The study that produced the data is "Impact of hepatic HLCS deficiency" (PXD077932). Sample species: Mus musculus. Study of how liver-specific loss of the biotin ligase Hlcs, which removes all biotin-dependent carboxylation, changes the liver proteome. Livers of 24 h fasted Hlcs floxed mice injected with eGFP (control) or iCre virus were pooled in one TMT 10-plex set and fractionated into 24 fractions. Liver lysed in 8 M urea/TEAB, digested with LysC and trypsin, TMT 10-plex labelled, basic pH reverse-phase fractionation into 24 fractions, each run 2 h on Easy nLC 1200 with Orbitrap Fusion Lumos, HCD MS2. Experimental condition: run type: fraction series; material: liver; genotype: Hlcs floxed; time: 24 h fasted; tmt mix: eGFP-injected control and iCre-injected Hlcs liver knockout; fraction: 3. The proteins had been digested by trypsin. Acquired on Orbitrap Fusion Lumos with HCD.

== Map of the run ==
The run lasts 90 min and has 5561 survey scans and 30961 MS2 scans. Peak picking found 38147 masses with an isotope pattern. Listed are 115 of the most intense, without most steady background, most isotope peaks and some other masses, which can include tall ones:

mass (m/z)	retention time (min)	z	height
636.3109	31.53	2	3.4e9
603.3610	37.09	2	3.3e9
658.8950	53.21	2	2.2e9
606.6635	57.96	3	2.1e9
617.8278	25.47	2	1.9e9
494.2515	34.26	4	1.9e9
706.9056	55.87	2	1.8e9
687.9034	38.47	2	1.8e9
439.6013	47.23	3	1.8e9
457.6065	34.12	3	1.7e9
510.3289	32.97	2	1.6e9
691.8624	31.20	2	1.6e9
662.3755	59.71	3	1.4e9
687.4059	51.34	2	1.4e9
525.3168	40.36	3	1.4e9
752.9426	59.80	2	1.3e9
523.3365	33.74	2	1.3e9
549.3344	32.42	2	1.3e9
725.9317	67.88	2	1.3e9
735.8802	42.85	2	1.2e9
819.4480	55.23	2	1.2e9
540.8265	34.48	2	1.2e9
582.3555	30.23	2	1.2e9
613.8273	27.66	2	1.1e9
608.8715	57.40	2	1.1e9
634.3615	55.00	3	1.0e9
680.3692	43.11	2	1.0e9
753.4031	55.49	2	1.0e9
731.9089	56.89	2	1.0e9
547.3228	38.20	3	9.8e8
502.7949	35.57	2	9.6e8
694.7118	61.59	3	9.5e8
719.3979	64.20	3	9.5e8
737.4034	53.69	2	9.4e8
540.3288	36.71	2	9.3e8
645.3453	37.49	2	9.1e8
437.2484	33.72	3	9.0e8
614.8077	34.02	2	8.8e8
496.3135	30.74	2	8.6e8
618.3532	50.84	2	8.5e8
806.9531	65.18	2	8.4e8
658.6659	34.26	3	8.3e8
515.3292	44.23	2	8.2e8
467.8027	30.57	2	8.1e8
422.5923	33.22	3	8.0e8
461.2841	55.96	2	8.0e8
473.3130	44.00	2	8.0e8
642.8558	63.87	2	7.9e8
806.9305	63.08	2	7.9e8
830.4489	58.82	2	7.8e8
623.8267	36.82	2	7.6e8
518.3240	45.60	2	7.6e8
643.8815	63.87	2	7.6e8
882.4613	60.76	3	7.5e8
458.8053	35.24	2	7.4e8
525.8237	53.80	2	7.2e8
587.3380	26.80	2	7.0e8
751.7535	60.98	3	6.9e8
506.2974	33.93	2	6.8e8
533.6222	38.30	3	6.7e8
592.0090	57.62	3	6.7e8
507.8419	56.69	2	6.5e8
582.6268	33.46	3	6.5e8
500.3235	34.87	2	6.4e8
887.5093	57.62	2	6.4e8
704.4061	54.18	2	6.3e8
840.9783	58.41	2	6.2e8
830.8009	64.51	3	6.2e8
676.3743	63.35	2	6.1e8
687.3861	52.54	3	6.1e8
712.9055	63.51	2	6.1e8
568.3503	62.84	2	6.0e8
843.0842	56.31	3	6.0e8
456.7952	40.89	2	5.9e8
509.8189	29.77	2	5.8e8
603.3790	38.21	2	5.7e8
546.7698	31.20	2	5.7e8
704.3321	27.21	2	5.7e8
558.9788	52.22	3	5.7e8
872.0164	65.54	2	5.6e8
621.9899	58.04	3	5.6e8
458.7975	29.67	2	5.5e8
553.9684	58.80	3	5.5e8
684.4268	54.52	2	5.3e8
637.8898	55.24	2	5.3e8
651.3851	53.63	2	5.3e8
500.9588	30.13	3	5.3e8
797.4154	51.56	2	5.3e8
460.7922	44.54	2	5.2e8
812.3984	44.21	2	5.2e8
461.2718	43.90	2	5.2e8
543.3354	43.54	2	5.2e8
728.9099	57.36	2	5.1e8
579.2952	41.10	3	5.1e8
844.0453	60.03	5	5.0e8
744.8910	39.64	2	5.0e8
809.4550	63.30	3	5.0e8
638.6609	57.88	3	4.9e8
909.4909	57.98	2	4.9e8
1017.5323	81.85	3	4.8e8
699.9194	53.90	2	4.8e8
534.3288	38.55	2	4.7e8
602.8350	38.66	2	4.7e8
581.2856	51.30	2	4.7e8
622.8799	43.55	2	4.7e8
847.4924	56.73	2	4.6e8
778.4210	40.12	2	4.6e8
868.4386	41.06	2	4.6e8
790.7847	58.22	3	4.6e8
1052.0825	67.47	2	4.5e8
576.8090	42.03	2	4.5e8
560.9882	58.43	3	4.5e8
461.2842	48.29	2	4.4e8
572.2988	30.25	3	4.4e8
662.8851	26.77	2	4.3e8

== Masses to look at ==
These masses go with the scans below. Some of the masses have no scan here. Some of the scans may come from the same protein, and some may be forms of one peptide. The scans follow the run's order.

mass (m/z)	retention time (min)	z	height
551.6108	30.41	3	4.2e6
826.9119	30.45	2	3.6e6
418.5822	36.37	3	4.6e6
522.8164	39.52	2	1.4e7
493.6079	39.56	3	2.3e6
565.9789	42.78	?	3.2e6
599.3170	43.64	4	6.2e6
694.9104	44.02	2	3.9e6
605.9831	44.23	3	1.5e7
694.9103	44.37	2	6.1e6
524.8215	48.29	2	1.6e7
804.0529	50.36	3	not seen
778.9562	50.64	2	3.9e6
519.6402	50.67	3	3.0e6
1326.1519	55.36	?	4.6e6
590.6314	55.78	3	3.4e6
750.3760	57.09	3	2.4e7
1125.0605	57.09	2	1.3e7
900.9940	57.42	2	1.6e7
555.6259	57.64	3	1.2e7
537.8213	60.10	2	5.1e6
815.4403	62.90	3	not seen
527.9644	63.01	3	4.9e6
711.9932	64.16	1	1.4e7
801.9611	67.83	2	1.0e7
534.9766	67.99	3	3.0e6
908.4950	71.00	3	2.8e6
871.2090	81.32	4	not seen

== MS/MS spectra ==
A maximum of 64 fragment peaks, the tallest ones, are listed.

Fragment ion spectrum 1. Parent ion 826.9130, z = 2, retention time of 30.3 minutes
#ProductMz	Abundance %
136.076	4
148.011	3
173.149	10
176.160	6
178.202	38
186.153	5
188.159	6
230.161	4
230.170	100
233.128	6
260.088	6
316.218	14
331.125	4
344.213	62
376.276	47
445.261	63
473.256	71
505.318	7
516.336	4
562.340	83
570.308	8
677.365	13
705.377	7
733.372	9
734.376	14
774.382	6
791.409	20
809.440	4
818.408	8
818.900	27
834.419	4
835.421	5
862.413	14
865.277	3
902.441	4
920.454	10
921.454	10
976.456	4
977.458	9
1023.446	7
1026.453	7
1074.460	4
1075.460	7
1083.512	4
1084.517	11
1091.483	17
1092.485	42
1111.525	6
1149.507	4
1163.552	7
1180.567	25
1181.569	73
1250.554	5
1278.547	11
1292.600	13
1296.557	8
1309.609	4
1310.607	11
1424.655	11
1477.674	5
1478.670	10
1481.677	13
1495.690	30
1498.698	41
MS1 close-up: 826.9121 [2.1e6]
Plausible peptides:
1) (+229.16)-NEPYENDGEK(+229.16) (firm)
Source protein: Phosphatidylinositol transfer protein beta isoform (Pitpnb, P53811)
What each peak is:
* 136.076 = Imm-Y
* 230.170 = whole tag
* 316.218 = a1
* 344.213 = b1
* 376.276 = y1
* 445.261 = a2
* 473.256 = b2
* 505.318 = y2
* 562.340 = y3
* 570.308 = b3
* 677.365 = y4
* 705.377 = a4
* 733.372 = b4
* 774.382 = y5-17
* 791.409 = y5
* 834.419 = a5
* 862.413 = b5
* 902.441 = y6-18
* 920.454 = y6
* 921.454 = y6 M+1
* 976.456 = b6
* 1074.460 = b7-17
* 1083.512 = y7
* 1091.483 = b7
* 1180.567 = y8
* 1309.609 = y9

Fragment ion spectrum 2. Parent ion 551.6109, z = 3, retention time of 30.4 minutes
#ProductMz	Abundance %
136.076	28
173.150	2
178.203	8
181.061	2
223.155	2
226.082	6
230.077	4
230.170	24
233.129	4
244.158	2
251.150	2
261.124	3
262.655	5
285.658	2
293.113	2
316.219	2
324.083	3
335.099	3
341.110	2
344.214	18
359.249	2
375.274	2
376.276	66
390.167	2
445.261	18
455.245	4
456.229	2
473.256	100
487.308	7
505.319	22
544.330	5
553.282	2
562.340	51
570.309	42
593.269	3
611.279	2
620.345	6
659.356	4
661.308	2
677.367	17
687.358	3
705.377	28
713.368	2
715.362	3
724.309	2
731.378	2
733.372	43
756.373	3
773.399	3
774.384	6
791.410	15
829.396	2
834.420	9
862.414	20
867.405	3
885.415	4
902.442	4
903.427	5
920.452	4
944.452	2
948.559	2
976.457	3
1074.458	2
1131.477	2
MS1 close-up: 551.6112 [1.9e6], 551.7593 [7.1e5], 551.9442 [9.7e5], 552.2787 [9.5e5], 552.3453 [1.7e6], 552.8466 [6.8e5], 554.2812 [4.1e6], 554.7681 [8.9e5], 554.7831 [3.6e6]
The same neutral mass as scan 1, in a different charge state and at about the same time. Recurring here: that scan's b5, b6, y1, y2, y3, y4, y5 and y6.
Plausible peptides:
1) (+229.16)-NEPYENDGEK(+229.16) (firm)
Source protein: Phosphatidylinositol transfer protein beta isoform (Pitpnb, P53811)
What each peak is:
* 136.076 = Imm-Y
* 230.077 = internal ND
* 230.170 = whole tag
* 233.129 = internal PY-28
* 244.158 = y2-18^2+
* 261.124 = internal PY
* 293.113 = internal YE
* 316.219 = a1
* 344.214 = b1
* 359.249 = y1-17
* 376.276 = y1
* 390.167 = internal EPY
* 445.261 = a2
* 455.245 = b2-18
* 456.229 = b2-17
* 473.256 = b2
* 487.308 = y2-18
* 505.319 = y2
* 544.330 = y3-18
* 553.282 = b3-17
* 562.340 = y3
* 570.309 = b3
* 659.356 = y4-18
* 677.367 = y4
* 705.377 = a4
* 715.362 = b4-18
* 733.372 = b4
* 773.399 = y5-18
* 774.384 = y5-17
* 791.410 = y5
* 834.420 = a5
* 862.414 = b5
* 902.442 = y6-18
* 903.427 = y6-17
* 920.452 = y6
* 976.457 = b6
* 1074.458 = b7-17
* 1131.477 = b8-17

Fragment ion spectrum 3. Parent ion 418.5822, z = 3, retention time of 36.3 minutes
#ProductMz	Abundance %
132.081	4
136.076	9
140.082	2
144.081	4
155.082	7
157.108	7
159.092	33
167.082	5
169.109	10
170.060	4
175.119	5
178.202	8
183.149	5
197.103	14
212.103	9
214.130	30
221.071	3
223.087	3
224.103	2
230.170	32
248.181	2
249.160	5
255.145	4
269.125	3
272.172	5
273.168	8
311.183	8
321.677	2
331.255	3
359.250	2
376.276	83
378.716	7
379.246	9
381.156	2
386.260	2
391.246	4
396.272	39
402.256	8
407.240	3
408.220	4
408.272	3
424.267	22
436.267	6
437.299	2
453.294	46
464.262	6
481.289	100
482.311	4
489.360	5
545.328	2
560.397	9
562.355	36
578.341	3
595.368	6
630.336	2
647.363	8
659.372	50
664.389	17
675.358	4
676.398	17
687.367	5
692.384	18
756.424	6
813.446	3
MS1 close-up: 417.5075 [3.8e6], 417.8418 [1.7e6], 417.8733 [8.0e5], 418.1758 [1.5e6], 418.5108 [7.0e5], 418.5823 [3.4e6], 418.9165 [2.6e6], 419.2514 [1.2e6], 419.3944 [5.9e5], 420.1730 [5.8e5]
Plausible peptides:
1) RGPLGPNWK(+229.16) (firm)
Source protein: Phosphatidylinositol transfer protein beta isoform (Pitpnb, P53811) (or a close relative)
What each peak is:
* 155.082 = internal GP
* 159.092 = Imm-W
* 197.103 = b2-17
* 212.103 = internal PN
* 214.130 = b2
* 230.170 = whole tag
* 269.125 = internal GPN
* 273.168 = y2-17^2+
* 311.183 = b3
* 359.250 = y1-17
* 376.276 = y1
* 378.716 = y4-17^2+
* 396.272 = a4
* 407.240 = b4-17
* 424.267 = b4
* 453.294 = a5
* 464.262 = b5-17
* 481.289 = b5
* 545.328 = y2-17
* 562.355 = y2
* 578.341 = b6
* 659.372 = y3-17
* 664.389 = a7
* 675.358 = b7-17
* 676.398 = y3
* 692.384 = b7
* 756.424 = y4-17
* 813.446 = y5-17

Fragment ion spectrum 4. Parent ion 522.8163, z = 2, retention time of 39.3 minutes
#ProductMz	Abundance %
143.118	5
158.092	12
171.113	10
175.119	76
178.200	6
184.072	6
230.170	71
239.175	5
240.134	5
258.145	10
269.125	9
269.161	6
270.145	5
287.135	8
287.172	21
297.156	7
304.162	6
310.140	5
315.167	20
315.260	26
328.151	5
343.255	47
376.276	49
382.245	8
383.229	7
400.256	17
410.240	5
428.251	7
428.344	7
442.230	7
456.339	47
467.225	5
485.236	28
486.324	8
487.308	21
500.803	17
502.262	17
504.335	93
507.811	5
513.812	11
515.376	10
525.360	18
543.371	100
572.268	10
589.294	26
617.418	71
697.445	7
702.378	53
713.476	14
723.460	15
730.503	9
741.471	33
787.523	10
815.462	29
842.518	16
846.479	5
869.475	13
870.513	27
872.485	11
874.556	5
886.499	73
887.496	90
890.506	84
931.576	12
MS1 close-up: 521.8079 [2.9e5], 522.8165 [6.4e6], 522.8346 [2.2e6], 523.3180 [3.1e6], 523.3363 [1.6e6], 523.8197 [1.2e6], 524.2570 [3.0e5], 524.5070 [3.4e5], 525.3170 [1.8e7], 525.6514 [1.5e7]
Plausible peptides:
1) (+229.16)-LLSPTER (firm)
Source protein: Dipeptidyl peptidase 3 (Dpp3, Q99KK7)
What each peak is:
* 158.092 = y1-17
* 175.119 = y1
* 230.170 = whole tag
* 287.135 = y2-17
* 304.162 = y2
* 310.140 = internal PTE-18
* 315.260 = a1
* 328.151 = internal PTE
* 343.255 = b1
* 428.344 = a2
* 456.339 = b2
* 485.236 = y4-17
* 502.262 = y4
* 513.812 = prec-18^2+
* 515.376 = a3
* 525.360 = b3-18
* 543.371 = b3
* 572.268 = y5-17
* 589.294 = y5
* 702.378 = y6
* 713.476 = a5
* 723.460 = b5-18
* 741.471 = b5
* 842.518 = a6
* 870.513 = b6

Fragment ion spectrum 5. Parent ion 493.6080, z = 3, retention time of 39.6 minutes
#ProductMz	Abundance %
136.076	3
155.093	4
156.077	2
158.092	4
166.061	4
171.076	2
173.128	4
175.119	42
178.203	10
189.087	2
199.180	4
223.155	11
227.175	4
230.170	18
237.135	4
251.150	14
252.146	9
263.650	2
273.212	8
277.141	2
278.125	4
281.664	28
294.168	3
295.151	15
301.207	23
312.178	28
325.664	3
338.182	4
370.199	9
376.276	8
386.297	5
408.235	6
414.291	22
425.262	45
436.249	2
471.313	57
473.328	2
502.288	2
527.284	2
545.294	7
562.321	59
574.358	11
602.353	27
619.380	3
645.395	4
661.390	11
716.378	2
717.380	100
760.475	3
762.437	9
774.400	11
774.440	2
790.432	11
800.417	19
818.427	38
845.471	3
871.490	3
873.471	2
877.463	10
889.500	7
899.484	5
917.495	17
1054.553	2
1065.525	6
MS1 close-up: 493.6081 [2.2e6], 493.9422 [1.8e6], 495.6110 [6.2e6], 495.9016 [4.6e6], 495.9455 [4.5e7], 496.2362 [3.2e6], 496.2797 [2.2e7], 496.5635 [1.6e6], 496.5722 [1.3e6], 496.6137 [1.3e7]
Plausible peptides:
1) (+229.16)-ALGMDTVHIHR (firm)
Source protein: 5-oxoprolinase (Oplah, Q8K010)
What each peak is:
* 158.092 = y1-17
* 175.119 = y1
* 223.155 = internal HI-28
* 230.170 = whole tag
* 237.135 = internal VH
* 251.150 = internal HI
* 273.212 = a1
* 281.664 = y4^2+
* 294.168 = y2-18
* 295.151 = y2-17
* 301.207 = b1
* 312.178 = y2
* 338.182 = internal TVH
* 386.297 = a2
* 408.235 = y3-17
* 414.291 = b2
* 425.262 = y3
* 471.313 = b3
* 545.294 = y4-17
* 562.321 = y4
* 574.358 = a4
* 602.353 = b4
* 661.390 = y5
* 717.380 = b5
* 762.437 = y6
* 790.432 = a6
* 800.417 = b6-18
* 818.427 = b6
* 877.463 = y7
* 889.500 = a7
* 899.484 = b7-18
* 917.495 = b7
* 1054.553 = b8
* 1065.525 = y9

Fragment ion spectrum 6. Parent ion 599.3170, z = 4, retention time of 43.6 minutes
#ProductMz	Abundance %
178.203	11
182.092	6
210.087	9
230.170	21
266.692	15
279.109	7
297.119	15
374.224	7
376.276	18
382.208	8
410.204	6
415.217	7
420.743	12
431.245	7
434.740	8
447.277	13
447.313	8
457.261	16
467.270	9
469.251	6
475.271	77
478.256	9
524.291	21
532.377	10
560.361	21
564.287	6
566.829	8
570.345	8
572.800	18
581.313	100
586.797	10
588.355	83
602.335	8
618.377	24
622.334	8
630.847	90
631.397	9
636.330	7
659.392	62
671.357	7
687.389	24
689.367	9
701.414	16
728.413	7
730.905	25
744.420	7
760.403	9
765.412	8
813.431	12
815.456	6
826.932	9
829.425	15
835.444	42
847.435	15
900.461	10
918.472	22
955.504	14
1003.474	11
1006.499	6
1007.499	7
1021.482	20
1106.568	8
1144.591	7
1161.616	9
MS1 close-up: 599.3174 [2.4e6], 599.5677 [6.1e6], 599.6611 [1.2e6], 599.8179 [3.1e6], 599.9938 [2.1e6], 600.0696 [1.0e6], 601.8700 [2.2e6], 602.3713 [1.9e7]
Plausible peptides: no confident match

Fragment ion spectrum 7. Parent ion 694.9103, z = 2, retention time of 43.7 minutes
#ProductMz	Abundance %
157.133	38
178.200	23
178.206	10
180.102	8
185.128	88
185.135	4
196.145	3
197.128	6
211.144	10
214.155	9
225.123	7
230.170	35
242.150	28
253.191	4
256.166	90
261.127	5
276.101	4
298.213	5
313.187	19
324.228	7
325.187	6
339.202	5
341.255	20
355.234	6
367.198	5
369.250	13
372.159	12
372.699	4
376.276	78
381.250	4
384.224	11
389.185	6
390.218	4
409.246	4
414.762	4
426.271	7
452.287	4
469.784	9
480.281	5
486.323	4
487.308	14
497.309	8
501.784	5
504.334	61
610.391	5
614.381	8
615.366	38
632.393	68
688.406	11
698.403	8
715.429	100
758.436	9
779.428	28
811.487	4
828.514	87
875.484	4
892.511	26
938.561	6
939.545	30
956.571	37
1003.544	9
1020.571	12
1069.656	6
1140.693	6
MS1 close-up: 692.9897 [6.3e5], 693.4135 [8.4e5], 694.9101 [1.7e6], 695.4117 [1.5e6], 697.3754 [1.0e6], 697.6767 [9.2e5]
Plausible peptides:
1) LAALQLM(+15.99)QQK(+229.16) (firm)
Source protein: Clustered mitochondria protein homolog (Cluh, Q5SW19)
What each peak is:
* 157.133 = a2
* 185.128 = b2
* 214.155 = internal LQ-28
* 230.170 = whole tag
* 242.150 = internal LQ
* 256.166 = b3
* 261.127 = internal LM(+15.99)
* 276.101 = internal M(+15.99)Q
* 313.187 = internal ALQ
* 341.255 = a4
* 355.234 = internal LQL
* 369.250 = b4
* 376.276 = y1
* 384.224 = internal AALQ
* 389.185 = internal QLM(+15.99)
* 426.271 = internal ALQL
* 480.281 = b5-17
* 486.323 = y2-18
* 487.308 = y2-17
* 497.309 = b5
* 504.334 = y2
* 610.391 = b6
* 614.381 = y3-18
* 615.366 = y3-17
* 632.393 = y3
* 715.429 = y4-64
* 779.428 = y4
* 828.514 = y5-64
* 875.484 = y5-17
* 892.511 = y5
* 956.571 = y6-64
* 1003.544 = y6-17
* 1020.571 = y6
* 1069.656 = y7-64
* 1140.693 = y8-64

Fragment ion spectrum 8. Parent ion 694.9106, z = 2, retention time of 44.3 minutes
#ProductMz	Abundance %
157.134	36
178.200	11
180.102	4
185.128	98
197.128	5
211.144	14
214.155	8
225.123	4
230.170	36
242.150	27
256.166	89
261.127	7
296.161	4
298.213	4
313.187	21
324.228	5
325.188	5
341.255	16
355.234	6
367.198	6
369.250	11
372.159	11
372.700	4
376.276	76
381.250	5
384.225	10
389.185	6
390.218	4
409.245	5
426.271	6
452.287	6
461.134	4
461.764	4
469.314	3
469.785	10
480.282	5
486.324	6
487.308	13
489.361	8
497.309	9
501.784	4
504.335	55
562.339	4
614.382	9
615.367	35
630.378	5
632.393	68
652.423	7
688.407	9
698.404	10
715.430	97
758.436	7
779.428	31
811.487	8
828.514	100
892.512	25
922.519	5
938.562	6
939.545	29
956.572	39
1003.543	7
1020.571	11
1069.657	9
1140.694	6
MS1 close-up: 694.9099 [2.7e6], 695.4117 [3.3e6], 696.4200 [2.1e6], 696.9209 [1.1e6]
Same precursor as scan 7. Shared peaks include scan 7's b4, b5, y1, y2, y3, y4, y5 and y6.
Plausible peptides:
1) LAALQLM(+15.99)QQK(+229.16) (firm)
Source protein: Clustered mitochondria protein homolog (Cluh, Q5SW19)
What each peak is:
* 157.134 = a2
* 185.128 = b2
* 214.155 = internal LQ-28
* 230.170 = whole tag
* 242.150 = internal LQ
* 256.166 = b3
* 261.127 = internal LM(+15.99)
* 313.187 = internal ALQ
* 341.255 = a4
* 355.234 = internal LQL
* 369.250 = b4
* 376.276 = y1
* 384.225 = internal AALQ
* 389.185 = internal QLM(+15.99)
* 426.271 = internal ALQL
* 469.314 = a5
* 480.282 = b5-17
* 486.324 = y2-18
* 487.308 = y2-17
* 497.309 = b5
* 504.335 = y2
* 614.382 = y3-18
* 615.367 = y3-17
* 632.393 = y3
* 715.430 = y4-64
* 779.428 = y4
* 828.514 = y5-64
* 892.512 = y5
* 956.572 = y6-64
* 1003.543 = y6-17
* 1020.571 = y6
* 1069.657 = y7-64
* 1140.694 = y8-64

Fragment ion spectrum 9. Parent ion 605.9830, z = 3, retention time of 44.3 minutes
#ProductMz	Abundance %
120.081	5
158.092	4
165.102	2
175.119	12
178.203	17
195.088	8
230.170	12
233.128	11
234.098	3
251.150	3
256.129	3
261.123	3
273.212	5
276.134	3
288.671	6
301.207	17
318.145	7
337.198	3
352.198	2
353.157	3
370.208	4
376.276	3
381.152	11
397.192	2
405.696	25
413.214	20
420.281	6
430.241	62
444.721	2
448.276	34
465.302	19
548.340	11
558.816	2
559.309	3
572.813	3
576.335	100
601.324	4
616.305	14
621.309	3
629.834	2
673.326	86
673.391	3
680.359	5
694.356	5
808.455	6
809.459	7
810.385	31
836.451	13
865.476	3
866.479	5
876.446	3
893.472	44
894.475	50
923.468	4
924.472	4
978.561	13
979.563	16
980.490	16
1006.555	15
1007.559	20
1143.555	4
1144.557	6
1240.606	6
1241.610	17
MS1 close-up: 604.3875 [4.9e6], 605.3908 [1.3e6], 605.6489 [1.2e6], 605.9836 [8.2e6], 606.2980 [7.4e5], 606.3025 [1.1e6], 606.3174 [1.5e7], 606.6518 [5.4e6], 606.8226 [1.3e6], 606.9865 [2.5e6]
Plausible peptides:
1) (+229.16)-AFQPYGLHGGEPGTR (firm)
Source protein: 5-oxoprolinase (Oplah, Q8K010)
What each peak is:
* 120.081 = Imm-F
* 158.092 = y1-17
* 175.119 = y1
* 195.088 = internal HG
* 230.170 = whole tag
* 233.128 = internal PY-28
* 251.150 = internal LH
* 256.129 = internal PGT
* 261.123 = internal PY
* 273.212 = a1
* 276.134 = internal FQ
* 301.207 = b1
* 318.145 = internal PYG
* 381.152 = internal HGGE
* 405.696 = y8^2+
* 413.214 = y4-17
* 420.281 = a2
* 430.241 = y4
* 448.276 = b2
* 548.340 = a3
* 559.309 = b3-17
* 576.335 = b3
* 616.305 = y6
* 673.326 = y7
* 673.391 = b4
* 808.455 = a5
* 810.385 = y8
* 836.451 = b5
* 865.476 = a6
* 876.446 = b6-17
* 893.472 = b6
* 894.475 = b6 M+1
* 923.468 = y9
* 924.472 = y9 M+1
* 978.561 = a7
* 979.563 = a7 M+1
* 980.490 = y10
* 1006.555 = b7
* 1143.555 = y11
* 1240.606 = y12

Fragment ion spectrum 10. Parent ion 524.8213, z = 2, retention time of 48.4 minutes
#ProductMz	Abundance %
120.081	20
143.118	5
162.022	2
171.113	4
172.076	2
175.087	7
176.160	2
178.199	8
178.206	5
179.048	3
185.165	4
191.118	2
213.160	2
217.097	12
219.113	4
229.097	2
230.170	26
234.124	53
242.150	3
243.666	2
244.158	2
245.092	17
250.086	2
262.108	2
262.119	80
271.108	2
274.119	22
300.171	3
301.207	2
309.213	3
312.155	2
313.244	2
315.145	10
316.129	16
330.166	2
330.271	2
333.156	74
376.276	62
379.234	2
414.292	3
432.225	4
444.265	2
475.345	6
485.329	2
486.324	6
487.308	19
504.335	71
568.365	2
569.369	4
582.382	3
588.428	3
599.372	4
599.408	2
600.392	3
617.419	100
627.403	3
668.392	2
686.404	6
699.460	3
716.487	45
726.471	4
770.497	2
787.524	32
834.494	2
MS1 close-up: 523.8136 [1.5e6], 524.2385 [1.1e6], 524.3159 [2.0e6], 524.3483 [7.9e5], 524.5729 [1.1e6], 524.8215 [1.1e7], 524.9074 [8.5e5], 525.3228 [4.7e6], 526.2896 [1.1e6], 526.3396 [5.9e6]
Plausible peptides:
1) NFAVLQK(+229.16) (firm)
Source protein: Clustered mitochondria protein homolog (Cluh, Q5SW19)
What each peak is:
* 120.081 = Imm-F
* 143.118 = internal AV-28
* 171.113 = internal AV
* 185.165 = internal VL-28
* 191.118 = internal FA-28
* 213.160 = internal VL
* 219.113 = internal FA
* 230.170 = whole tag
* 234.124 = a2
* 242.150 = internal LQ
* 245.092 = b2-17
* 262.119 = b2
* 315.145 = b3-18
* 316.129 = b3-17
* 333.156 = b3
* 376.276 = y1
* 432.225 = b4
* 486.324 = y2-18
* 487.308 = y2-17
* 504.335 = y2
* 599.408 = y3-18
* 600.392 = y3-17
* 617.419 = y3
* 699.460 = y4-17
* 716.487 = y4
* 770.497 = y5-17
* 787.524 = y5

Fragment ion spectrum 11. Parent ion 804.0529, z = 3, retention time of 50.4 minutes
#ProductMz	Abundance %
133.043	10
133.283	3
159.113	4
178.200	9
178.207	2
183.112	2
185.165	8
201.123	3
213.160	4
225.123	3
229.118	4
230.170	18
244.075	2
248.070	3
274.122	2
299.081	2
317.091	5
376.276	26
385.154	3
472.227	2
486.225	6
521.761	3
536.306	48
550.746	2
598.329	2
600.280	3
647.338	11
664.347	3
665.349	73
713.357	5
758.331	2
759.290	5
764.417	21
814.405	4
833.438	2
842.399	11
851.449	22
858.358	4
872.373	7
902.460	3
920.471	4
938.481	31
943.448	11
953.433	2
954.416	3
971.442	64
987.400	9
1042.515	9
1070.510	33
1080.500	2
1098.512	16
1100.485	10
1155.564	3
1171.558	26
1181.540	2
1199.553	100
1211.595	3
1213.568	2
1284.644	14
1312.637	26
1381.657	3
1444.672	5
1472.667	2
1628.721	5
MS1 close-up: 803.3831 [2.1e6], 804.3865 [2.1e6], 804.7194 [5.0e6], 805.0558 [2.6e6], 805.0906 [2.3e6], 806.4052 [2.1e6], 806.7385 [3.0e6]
Plausible peptides:
1) VLNDRDEEVELC(+57.02)SSVEC(+57.02)K(+229.16) (firm)
Source protein: Clustered mitochondria protein homolog (Cluh, Q5SW19)
What each peak is:
* 133.043 = Imm-C(cam)
* 185.165 = a2
* 201.123 = internal EV-28
* 213.160 = b2
* 229.118 = internal EV
* 230.170 = whole tag
* 248.070 = internal C(+57.02)S
* 274.122 = internal LC(+57.02)
* 376.276 = y1
* 486.225 = b8^2+
* 536.306 = y2
* 598.329 = b5
* 600.280 = b10^2+
* 647.338 = y3-18
* 665.349 = y3
* 713.357 = b6
* 764.417 = y4
* 814.405 = a7
* 833.438 = y5-18
* 842.399 = b7
* 851.449 = y5
* 920.471 = y6-18
* 938.481 = y6
* 943.448 = a8
* 953.433 = b8-18
* 954.416 = b8-17
* 971.442 = b8
* 1042.515 = a9
* 1070.510 = b9
* 1080.500 = y7-18
* 1098.512 = y7
* 1171.558 = a10
* 1181.540 = b10-18
* 1199.553 = b10
* 1211.595 = y8
* 1284.644 = a11
* 1312.637 = b11
* 1444.672 = a12
* 1472.667 = b12
* 1628.721 = b14-18

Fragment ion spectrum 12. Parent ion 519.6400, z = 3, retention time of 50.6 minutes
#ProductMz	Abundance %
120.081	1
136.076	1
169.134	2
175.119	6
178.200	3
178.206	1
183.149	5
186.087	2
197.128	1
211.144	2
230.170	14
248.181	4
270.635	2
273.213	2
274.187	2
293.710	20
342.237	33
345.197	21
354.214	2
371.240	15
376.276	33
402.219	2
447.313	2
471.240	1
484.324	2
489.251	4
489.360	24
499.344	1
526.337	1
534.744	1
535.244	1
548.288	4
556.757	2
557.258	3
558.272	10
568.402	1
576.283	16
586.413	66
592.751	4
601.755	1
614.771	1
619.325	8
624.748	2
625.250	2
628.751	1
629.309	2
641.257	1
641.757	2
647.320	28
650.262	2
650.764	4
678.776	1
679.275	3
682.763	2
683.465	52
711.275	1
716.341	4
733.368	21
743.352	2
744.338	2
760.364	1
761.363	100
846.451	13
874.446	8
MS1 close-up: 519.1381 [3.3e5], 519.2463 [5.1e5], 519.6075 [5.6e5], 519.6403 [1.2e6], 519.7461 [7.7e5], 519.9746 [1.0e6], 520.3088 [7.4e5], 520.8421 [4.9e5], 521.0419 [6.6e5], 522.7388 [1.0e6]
Plausible peptides:
1) (+229.16)-N(+0.98)GSSANIPPLK(+229.16) (firm)
Source protein: Clustered mitochondria protein homolog (Cluh, Q5SW19)
What each peak is:
* 183.149 = internal IP-28
* 186.087 = internal AN
* 211.144 = internal IP
* 230.170 = whole tag
* 293.710 = y3^2+
* 342.237 = y4^2+
* 345.197 = b1
* 376.276 = y1
* 402.219 = b2
* 471.240 = b3-18
* 489.251 = b3
* 489.360 = y2
* 548.288 = a4
* 558.272 = b4-18
* 568.402 = y3-18
* 576.283 = b4
* 586.413 = y3
* 619.325 = a5
* 629.309 = b5-18
* 647.320 = b5
* 683.465 = y4
* 733.368 = a6
* 743.352 = b6-18
* 744.338 = b6-17
* 761.363 = b6
* 846.451 = a7
* 874.446 = b7

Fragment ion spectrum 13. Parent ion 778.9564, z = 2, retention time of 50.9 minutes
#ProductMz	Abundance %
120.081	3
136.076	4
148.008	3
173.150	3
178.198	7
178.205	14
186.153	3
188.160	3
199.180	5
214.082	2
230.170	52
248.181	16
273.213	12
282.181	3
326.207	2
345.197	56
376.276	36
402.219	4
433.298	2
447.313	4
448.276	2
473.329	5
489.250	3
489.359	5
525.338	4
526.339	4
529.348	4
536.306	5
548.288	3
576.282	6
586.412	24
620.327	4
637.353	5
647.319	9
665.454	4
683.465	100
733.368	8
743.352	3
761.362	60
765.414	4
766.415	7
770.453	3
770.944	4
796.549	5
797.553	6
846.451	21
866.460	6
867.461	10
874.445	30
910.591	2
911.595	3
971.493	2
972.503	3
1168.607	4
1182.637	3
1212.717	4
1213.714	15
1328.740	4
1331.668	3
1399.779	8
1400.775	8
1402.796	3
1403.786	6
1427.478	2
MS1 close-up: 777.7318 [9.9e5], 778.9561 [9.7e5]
Same neutral mass as scan 12, at another charge and at about the same time. Shared peaks include scan 12's b4, b5, b6, b7, y1, y2, y3 and y4.
Plausible peptides:
1) (+229.16)-N(+0.98)GSSANIPPLK(+229.16) (firm)
Source protein: Clustered mitochondria protein homolog (Cluh, Q5SW19)
What each peak is:
* 230.170 = whole tag
* 345.197 = b1
* 376.276 = y1
* 402.219 = b2
* 489.250 = b3
* 489.359 = y2
* 548.288 = a4
* 576.282 = b4
* 586.412 = y3
* 647.319 = b5
* 665.454 = y4-18
* 683.465 = y4
* 733.368 = a6
* 743.352 = b6-18
* 761.362 = b6
* 796.549 = y5
* 846.451 = a7
* 874.445 = b7
* 910.591 = y6
* 971.493 = b8
* 1212.717 = y10

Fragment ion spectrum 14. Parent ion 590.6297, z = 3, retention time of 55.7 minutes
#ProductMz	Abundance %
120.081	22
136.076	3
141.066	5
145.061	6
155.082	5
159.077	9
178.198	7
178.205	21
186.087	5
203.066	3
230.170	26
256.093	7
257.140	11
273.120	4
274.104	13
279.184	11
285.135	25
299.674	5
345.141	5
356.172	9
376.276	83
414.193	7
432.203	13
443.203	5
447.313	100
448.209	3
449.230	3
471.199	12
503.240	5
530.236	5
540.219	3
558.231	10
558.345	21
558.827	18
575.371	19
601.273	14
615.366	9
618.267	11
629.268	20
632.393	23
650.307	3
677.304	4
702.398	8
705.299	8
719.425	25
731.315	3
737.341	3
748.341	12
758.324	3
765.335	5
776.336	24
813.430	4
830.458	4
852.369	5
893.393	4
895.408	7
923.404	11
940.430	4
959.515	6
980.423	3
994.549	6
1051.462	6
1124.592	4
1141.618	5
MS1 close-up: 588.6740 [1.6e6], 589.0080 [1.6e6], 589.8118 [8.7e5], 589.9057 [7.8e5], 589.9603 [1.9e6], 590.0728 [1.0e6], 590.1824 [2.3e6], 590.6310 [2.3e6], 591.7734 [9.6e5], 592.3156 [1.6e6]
Plausible peptides:
1) ASDAFHFFQSGQAK(+229.16) (firm)
Source protein: Clustered mitochondria protein homolog (Cluh, Q5SW19)
What each peak is:
* 120.081 = Imm-F
* 141.066 = b2-18
* 145.061 = internal SG
* 159.077 = b2
* 186.087 = internal GQ
* 203.066 = internal SD
* 230.170 = whole tag
* 256.093 = b3-18
* 257.140 = internal FH-28
* 273.120 = internal QSG
* 274.104 = b3
* 285.135 = internal FH
* 345.141 = b4
* 356.172 = internal AFH
* 376.276 = y1
* 432.203 = internal FHF
* 447.313 = y2
* 471.199 = internal DAFH
* 503.240 = internal AFHF
* 558.345 = y3-17
* 575.371 = y3
* 601.273 = a6
* 615.366 = y4-17
* 629.268 = b6
* 632.393 = y4
* 702.398 = y5-17
* 719.425 = y5
* 748.341 = a7
* 758.324 = b7-18
* 776.336 = b7
* 830.458 = y6-17
* 895.408 = a8
* 923.404 = b8
* 994.549 = y7
* 1051.462 = b9
* 1124.592 = y8-17
* 1141.618 = y8

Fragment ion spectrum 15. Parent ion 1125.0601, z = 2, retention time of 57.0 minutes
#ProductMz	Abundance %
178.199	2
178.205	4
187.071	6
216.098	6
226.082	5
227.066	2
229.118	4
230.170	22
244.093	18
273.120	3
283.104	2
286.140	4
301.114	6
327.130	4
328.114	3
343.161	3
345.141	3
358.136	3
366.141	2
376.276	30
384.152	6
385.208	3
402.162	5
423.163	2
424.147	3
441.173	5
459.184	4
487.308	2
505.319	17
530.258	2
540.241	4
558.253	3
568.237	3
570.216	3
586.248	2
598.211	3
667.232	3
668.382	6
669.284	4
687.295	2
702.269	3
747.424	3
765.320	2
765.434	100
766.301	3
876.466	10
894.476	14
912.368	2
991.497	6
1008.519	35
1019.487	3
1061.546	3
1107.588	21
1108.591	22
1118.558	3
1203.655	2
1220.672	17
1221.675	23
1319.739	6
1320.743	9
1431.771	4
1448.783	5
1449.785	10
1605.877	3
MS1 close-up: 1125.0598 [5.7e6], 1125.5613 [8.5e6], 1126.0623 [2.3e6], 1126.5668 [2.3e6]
Plausible peptides:
1) NETGGGEGVEVLVNEPYEK(+229.16) (firm)
Source protein: Phosphatidylinositol transfer protein alpha isoform (Pitpna, P53810)
What each peak is:
* 187.071 = internal GE
* 216.098 = a2
* 226.082 = b2-18
* 227.066 = b2-17
* 229.118 = internal VE
* 230.170 = whole tag
* 244.093 = b2
* 273.120 = internal TGGG
* 286.140 = internal EGV
* 301.114 = internal GGGE
* 327.130 = b3-18
* 328.114 = b3-17
* 343.161 = internal VNE
* 345.141 = b3
* 376.276 = y1
* 384.152 = b4-18
* 385.208 = internal GVEV
* 402.162 = b4
* 441.173 = b5-18
* 459.184 = b5
* 487.308 = y2-18
* 505.319 = y2
* 668.382 = y3
* 702.269 = b8
* 747.424 = y4-18
* 765.434 = y4
* 876.466 = y5-18
* 894.476 = y5
* 912.368 = b10-18
* 991.497 = y6-17
* 1008.519 = y6
* 1107.588 = y7
* 1108.591 = y7 M+1
* 1203.655 = y8-17
* 1220.672 = y8
* 1221.675 = y8 M+1
* 1319.739 = y9
* 1320.743 = y9 M+1
* 1448.783 = y10

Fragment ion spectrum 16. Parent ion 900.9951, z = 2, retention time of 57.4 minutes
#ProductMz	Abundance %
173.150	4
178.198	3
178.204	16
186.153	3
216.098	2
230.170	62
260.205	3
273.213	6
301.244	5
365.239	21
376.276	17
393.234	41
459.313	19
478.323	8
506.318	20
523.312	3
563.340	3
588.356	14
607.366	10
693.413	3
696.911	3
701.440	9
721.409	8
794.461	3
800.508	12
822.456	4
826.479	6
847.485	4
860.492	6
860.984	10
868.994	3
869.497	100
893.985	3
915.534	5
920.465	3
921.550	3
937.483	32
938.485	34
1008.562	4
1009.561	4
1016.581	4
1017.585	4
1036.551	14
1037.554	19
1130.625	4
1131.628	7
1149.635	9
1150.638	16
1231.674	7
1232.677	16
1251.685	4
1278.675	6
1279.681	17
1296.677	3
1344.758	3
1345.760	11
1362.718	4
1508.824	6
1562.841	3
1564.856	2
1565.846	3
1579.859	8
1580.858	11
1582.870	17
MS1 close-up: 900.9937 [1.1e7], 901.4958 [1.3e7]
Plausible peptides:
1) (+229.16)-YITNTDVLEM(+15.99)K(+229.16) (firm)
Source protein: Transmembrane emp24 domain-containing protein 5 (Tmed5, Q9CXE7)
What each peak is:
* 230.170 = whole tag
* 365.239 = a1
* 376.276 = y1
* 393.234 = b1
* 459.313 = y2-64
* 478.323 = a2
* 506.318 = b2
* 523.312 = y2
* 588.356 = y3-64
* 607.366 = b3
* 693.413 = a4
* 701.440 = y4-64
* 721.409 = b4
* 794.461 = a5
* 800.508 = y5-64
* 822.456 = b5
* 847.485 = y5-17
* 868.994 = prec-64^2+
* 915.534 = y6-64
* 920.465 = b6-17
* 937.483 = b6
* 938.485 = b6 M+1
* 1008.562 = a7
* 1009.561 = a7 M+1
* 1016.581 = y7-64
* 1017.585 = y7-64 M+1
* 1036.551 = b7
* 1130.625 = y8-64
* 1131.628 = b8-18
* 1149.635 = b8
* 1231.674 = y9-64
* 1278.675 = b9
* 1344.758 = y10-64

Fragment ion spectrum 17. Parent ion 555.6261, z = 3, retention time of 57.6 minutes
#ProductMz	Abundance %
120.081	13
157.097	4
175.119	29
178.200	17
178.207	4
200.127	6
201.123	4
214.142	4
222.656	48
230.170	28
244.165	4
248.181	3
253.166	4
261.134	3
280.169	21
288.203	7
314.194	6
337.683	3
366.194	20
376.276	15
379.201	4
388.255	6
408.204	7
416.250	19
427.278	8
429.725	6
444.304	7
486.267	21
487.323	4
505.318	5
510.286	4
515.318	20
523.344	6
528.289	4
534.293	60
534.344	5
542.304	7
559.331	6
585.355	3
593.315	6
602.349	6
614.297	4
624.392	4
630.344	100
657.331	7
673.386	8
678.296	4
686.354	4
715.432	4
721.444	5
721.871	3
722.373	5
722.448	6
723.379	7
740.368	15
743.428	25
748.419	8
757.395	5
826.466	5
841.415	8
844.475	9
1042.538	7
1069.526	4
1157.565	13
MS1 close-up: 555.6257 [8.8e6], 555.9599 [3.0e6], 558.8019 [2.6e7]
Plausible peptides:
1) (+229.16)-WVDLTM(+15.99)DDIRR (firm)
Source protein: Phosphatidylinositol transfer protein alpha isoform (Pitpna, P53810)
What each peak is:
* 175.119 = y1
* 214.142 = y3-17^2+
* 222.656 = y3^2+
* 230.170 = whole tag
* 280.169 = y4^2+
* 314.194 = y2-17
* 337.683 = y5^2+
* 388.255 = a1
* 416.250 = b1
* 427.278 = y3-17
* 444.304 = y3
* 487.323 = a2
* 515.318 = b2
* 534.293 = prec-64^3+
* 542.304 = y4-17
* 559.331 = y4
* 602.349 = a3
* 630.344 = b3
* 657.331 = y5-17
* 715.432 = a4
* 743.428 = b4
* 757.395 = y6-64
* 826.466 = b5-18
* 844.475 = b5
* 1042.538 = b7-64
* 1157.565 = b8-64

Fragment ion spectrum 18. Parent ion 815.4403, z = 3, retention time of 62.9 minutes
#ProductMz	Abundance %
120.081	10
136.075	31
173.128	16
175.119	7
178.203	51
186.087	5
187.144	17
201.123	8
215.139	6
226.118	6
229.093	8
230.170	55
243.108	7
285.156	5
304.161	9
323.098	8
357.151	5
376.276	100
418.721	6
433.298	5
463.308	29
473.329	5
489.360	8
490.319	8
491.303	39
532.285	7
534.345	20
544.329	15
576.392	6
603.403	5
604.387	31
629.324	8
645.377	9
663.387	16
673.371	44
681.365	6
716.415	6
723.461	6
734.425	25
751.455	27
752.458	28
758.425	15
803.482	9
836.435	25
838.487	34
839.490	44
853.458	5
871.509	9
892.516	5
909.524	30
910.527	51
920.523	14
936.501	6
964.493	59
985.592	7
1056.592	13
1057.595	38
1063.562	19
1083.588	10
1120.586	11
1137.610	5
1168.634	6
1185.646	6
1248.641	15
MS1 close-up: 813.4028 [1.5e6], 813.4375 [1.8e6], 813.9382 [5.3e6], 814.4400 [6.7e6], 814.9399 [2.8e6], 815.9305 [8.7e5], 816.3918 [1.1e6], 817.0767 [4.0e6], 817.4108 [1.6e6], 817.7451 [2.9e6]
Plausible peptides:
1) (+229.16)-SVQEYQVGQLYSVAEASK(+229.16) (firm)
Source protein: Phosphatidylinositol transfer protein beta isoform (Pitpnb, P53811)
What each peak is:
* 136.075 = Imm-Y
* 230.170 = whole tag
* 285.156 = internal QVG
* 376.276 = y1
* 463.308 = y2
* 534.345 = y3
* 544.329 = b3
* 645.377 = y4-18
* 663.387 = y4
* 673.371 = b4
* 716.415 = y5-18
* 734.425 = y5
* 836.435 = b5
* 920.523 = y7
* 936.501 = a6
* 964.493 = b6
* 1063.562 = b7
* 1083.588 = y8
* 1120.586 = b8
* 1248.641 = b9

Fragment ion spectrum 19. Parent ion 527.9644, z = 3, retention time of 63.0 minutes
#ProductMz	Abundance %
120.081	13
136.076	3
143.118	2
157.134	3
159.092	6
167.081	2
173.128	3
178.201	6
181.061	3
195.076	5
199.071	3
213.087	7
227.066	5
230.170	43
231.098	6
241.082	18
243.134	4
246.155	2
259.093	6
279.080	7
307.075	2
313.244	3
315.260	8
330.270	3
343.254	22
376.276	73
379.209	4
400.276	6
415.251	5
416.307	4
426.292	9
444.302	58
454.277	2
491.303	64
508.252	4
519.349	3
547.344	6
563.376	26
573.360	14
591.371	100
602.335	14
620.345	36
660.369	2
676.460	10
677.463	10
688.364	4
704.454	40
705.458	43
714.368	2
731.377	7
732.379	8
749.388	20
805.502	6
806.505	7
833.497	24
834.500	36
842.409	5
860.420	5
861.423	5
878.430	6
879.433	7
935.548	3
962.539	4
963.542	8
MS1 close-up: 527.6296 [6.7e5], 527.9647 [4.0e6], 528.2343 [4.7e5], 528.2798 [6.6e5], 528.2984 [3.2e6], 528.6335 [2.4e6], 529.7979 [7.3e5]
Plausible peptides:
1) (+229.16)-LTFLEEEDK(+229.16) (firm)
Source protein: Dipeptidyl peptidase 3 (Dpp3, Q99KK7)
What each peak is:
* 120.081 = Imm-F
* 230.170 = whole tag
* 231.098 = internal EE-28
* 241.082 = internal EE-18
* 243.134 = internal LE
* 246.155 = y2^2+
* 259.093 = internal EE
* 315.260 = a1
* 343.254 = b1
* 376.276 = y1
* 416.307 = a2
* 426.292 = b2-18
* 444.302 = b2
* 491.303 = y2
* 563.376 = a3
* 573.360 = b3-18
* 591.371 = b3
* 602.335 = y3-18
* 620.345 = y3
* 676.460 = a4
* 704.454 = b4
* 731.377 = y4-18
* 749.388 = y4
* 805.502 = a5
* 833.497 = b5
* 860.420 = y5-18
* 861.423 = y5-18 M+1
* 878.430 = y5
* 962.539 = b6

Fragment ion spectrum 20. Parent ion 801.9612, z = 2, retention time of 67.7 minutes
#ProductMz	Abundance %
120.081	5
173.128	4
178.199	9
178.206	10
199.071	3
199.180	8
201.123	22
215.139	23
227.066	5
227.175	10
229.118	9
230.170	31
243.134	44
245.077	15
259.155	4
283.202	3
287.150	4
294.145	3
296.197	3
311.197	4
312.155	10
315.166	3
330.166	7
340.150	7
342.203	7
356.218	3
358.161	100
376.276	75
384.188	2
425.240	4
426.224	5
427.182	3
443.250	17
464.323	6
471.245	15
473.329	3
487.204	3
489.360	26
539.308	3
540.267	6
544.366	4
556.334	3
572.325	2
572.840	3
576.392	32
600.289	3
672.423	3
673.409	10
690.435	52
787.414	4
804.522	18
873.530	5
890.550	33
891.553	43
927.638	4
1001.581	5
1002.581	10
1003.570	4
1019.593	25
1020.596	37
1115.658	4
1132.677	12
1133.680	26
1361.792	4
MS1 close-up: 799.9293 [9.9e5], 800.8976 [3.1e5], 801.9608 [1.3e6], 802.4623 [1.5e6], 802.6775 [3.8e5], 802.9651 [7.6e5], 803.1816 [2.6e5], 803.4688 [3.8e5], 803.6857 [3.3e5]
Plausible peptides:
1) LEDILESINSIK(+229.16) (firm)
Source protein: Transmembrane emp24 domain-containing protein 5 (Tmed5, Q9CXE7)
What each peak is:
* 173.128 = internal SI-28
* 199.180 = internal IL-28
* 201.123 = internal SI
* 215.139 = a2
* 227.066 = internal ED-18
* 227.175 = internal IL
* 229.118 = internal DI
* 230.170 = whole tag
* 243.134 = b2
* 245.077 = internal ED
* 315.166 = internal SIN
* 330.166 = a3
* 340.150 = b3-18
* 342.203 = internal DIL
* 356.218 = internal ILE
* 358.161 = b3
* 376.276 = y1
* 443.250 = a4
* 471.245 = b4
* 489.360 = y2
* 576.392 = y3
* 672.423 = y4-18
* 673.409 = y4-17
* 690.435 = y4
* 873.530 = y6-17
* 890.550 = y6
* 1001.581 = y7-18
* 1019.593 = y7
* 1115.658 = y8-17
* 1132.677 = y8

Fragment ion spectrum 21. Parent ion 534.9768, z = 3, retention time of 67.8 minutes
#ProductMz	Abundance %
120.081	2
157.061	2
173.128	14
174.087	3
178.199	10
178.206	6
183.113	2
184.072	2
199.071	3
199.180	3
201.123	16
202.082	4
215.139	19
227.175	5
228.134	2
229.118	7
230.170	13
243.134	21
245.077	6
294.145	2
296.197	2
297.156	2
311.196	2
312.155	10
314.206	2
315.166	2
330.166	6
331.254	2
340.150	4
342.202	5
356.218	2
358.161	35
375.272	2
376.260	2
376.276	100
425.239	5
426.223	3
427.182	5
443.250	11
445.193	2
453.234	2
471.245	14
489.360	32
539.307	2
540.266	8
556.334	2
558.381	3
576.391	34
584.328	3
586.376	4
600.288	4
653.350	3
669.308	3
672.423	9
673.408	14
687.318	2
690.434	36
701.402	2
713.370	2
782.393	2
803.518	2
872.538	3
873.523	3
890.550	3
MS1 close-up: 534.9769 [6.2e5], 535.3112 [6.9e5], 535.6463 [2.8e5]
The same neutral mass as scan 20, at another charge and at about the same time. Recurring here: scan 20's b2, b3, b4, y1, y2, y3, y4 and y6.
Plausible peptides:
1) LEDILESINSIK(+229.16) (firm)
Source protein: Transmembrane emp24 domain-containing protein 5 (Tmed5, Q9CXE7)
What each peak is:
* 173.128 = internal SI-28
* 174.087 = internal NS-28
* 183.113 = internal SI-18
* 184.072 = internal NS-18
* 199.180 = internal IL-28
* 201.123 = internal SI
* 202.082 = internal NS
* 215.139 = a2
* 227.175 = internal IL
* 228.134 = internal IN
* 229.118 = internal DI
* 230.170 = whole tag
* 243.134 = b2
* 245.077 = internal ED
* 297.156 = internal SIN-18
* 315.166 = internal SIN
* 330.166 = a3
* 340.150 = b3-18
* 342.202 = internal DIL
* 356.218 = internal ILE
* 358.161 = b3
* 376.276 = y1
* 443.250 = a4
* 453.234 = b4-18
* 471.245 = b4
* 489.360 = y2
* 556.334 = a5
* 558.381 = y3-18
* 576.391 = y3
* 584.328 = b5
* 672.423 = y4-18
* 673.408 = y4-17
* 690.434 = y4
* 713.370 = b6
* 782.393 = b7-18
* 803.518 = y5
* 872.538 = y6-18
* 873.523 = y6-17
* 890.550 = y6

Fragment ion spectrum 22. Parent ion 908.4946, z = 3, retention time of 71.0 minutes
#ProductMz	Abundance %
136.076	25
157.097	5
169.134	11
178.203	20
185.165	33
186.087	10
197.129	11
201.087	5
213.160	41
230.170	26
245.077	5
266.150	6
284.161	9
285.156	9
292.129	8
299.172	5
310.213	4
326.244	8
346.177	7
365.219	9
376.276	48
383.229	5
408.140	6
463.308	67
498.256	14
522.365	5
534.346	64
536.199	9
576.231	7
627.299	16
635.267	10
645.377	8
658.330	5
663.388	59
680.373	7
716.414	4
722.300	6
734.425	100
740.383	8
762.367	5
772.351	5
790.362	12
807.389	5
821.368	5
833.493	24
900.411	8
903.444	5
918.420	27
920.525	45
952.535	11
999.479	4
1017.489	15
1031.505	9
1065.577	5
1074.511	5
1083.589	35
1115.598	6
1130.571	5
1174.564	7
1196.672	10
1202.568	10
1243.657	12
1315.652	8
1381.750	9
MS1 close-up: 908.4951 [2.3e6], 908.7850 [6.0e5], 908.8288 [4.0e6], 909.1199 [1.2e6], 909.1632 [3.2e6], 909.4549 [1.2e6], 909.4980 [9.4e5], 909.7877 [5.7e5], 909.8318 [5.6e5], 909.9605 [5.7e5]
Plausible peptides:
1) VILPVSVDEYQVGQLYSVAEASK(+229.16) (firm)
Source protein: Phosphatidylinositol transfer protein alpha isoform (Pitpna, P53810)
What each peak is:
* 136.076 = Imm-Y
* 157.097 = internal VG
* 169.134 = internal PV-28
* 185.165 = a2
* 186.087 = internal GQ
* 197.129 = internal PV
* 201.087 = internal AE
* 213.160 = b2
* 230.170 = whole tag
* 245.077 = internal DE
* 266.150 = internal PVS-18
* 284.161 = internal PVS
* 285.156 = internal QVG
* 292.129 = internal YQ
* 299.172 = internal GQL
* 310.213 = internal LPV
* 326.244 = b3
* 376.276 = y1
* 383.229 = internal PVSV
* 408.140 = internal DEY
* 463.308 = y2
* 498.256 = internal PVSVD
* 522.365 = b5
* 534.346 = y3
* 536.199 = internal DEYQ
* 627.299 = internal PVSVDE
* 645.377 = y4-18
* 663.388 = y4
* 716.414 = y5-18
* 734.425 = y5
* 833.493 = y6
* 920.525 = y7
* 952.535 = b9
* 1065.577 = y8-18
* 1083.589 = y8
* 1115.598 = b10
* 1196.672 = y9
* 1243.657 = b11
* 1381.750 = y11

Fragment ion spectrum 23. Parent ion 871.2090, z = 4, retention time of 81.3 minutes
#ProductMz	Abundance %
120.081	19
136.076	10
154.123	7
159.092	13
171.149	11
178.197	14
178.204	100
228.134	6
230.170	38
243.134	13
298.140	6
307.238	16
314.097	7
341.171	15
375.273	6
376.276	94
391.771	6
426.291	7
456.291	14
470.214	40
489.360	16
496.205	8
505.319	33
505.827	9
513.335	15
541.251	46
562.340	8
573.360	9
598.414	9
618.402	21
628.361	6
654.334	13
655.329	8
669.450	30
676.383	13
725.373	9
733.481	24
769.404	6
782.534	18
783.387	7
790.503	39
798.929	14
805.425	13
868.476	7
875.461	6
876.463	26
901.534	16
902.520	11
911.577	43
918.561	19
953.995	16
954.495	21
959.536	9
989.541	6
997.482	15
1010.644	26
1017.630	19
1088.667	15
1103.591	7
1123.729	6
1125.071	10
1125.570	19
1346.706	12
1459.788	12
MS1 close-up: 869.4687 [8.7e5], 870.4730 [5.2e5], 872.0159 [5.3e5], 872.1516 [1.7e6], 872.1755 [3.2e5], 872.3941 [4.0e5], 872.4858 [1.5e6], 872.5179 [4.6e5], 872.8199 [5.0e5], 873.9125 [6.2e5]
Plausible peptides:
1) (+229.16)-PVFVTEITDDLHFYVQDVETGTQLEK(+229.16) (good)
Source protein: Staphylococcal nuclease domain-containing protein 1 (Snd1, Q78PY7)
What each peak is:
* 120.081 = Imm-F
* 136.076 = Imm-Y
* 230.170 = whole tag
* 376.276 = y1
* 426.291 = b2
* 505.319 = y2
* 573.360 = b3
* 618.402 = y3
* 798.929 = b12^2+
* 902.520 = b6
* 953.995 = b14^2+
* 954.495 = b14^2+ M+1
* 1125.071 = b17^2+
* 1125.570 = b17^2+ M+1
* 1346.706 = b10
* 1459.788 = b11

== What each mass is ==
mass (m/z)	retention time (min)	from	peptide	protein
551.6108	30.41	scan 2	(+229.16)-NEPYENDGEK(+229.16)	Pitpnb
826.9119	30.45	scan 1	(+229.16)-NEPYENDGEK(+229.16)	Pitpnb
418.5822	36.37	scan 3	RGPLGPNWK(+229.16)	Pitpnb (or a close relative)
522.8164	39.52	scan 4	(+229.16)-LLSPTER	Dpp3
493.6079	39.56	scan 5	(+229.16)-ALGMDTVHIHR	Oplah
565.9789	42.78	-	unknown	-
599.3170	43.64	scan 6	unknown	-
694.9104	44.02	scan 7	LAALQLM(+15.99)QQK(+229.16)	Cluh
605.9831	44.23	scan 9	(+229.16)-AFQPYGLHGGEPGTR	Oplah
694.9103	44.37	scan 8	LAALQLM(+15.99)QQK(+229.16)	Cluh
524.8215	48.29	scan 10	NFAVLQK(+229.16)	Cluh
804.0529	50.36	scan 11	VLNDRDEEVELC(+57.02)SSVEC(+57.02)K(+229.16)	Cluh
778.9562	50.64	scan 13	(+229.16)-N(+0.98)GSSANIPPLK(+229.16)	Cluh
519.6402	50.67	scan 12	(+229.16)-N(+0.98)GSSANIPPLK(+229.16)	Cluh
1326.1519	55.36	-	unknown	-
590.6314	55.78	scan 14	ASDAFHFFQSGQAK(+229.16)	Cluh
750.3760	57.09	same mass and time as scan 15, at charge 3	NETGGGEGVEVLVNEPYEK(+229.16)	Pitpna
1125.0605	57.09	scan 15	NETGGGEGVEVLVNEPYEK(+229.16)	Pitpna
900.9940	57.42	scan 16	(+229.16)-YITNTDVLEM(+15.99)K(+229.16)	Tmed5
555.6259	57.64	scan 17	(+229.16)-WVDLTM(+15.99)DDIRR	Pitpna
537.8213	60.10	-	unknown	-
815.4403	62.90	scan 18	(+229.16)-SVQEYQVGQLYSVAEASK(+229.16)	Pitpnb
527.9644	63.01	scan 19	(+229.16)-LTFLEEEDK(+229.16)	Dpp3
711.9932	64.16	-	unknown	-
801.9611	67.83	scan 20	LEDILESINSIK(+229.16)	Tmed5
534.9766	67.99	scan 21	LEDILESINSIK(+229.16)	Tmed5
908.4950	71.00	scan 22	VILPVSVDEYQVGQLYSVAEASK(+229.16)	Pitpna
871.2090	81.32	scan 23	(+229.16)-PVFVTEITDDLHFYVQDVETGTQLEK(+229.16)	Snd1

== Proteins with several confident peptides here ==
- Scans 1, 2, 3 and 18: 3 peptides of Phosphatidylinositol transfer protein beta isoform (Pitpnb, P53811). These scans cover residues 14-31, 45-54 and 170-178 of its 271 residues. 1 of the peptides could also come from a close relative.
- Scans 4 and 19: 2 peptides of Dipeptidyl peptidase 3 (Dpp3, Q99KK7). These scans cover residues 25-31 and 424-432 of its 738 residues.
- Scans 5 and 9: 2 peptides of 5-oxoprolinase (Oplah, Q8K010). These scans cover residues 502-512 and 1200-1214 of its 1288 residues.
- Scans 7, 8, 10, 11, 12, 13 and 14: 5 peptides of Clustered mitochondria protein homolog (Cluh, Q5SW19). These scans cover residues 296-302, 535-552, 623-632, 977-990 and 1216-1226 of its 1315 residues.
- Scans 15, 17 and 22: 3 peptides of Phosphatidylinositol transfer protein alpha isoform (Pitpna, P53810). These scans cover residues 9-50 and 236-246 of its 271 residues.
- Scans 16, 20 and 21: 2 peptides of Transmembrane emp24 domain-containing protein 5 (Tmed5, Q9CXE7). These scans cover residues 142-164 of its 229 residues.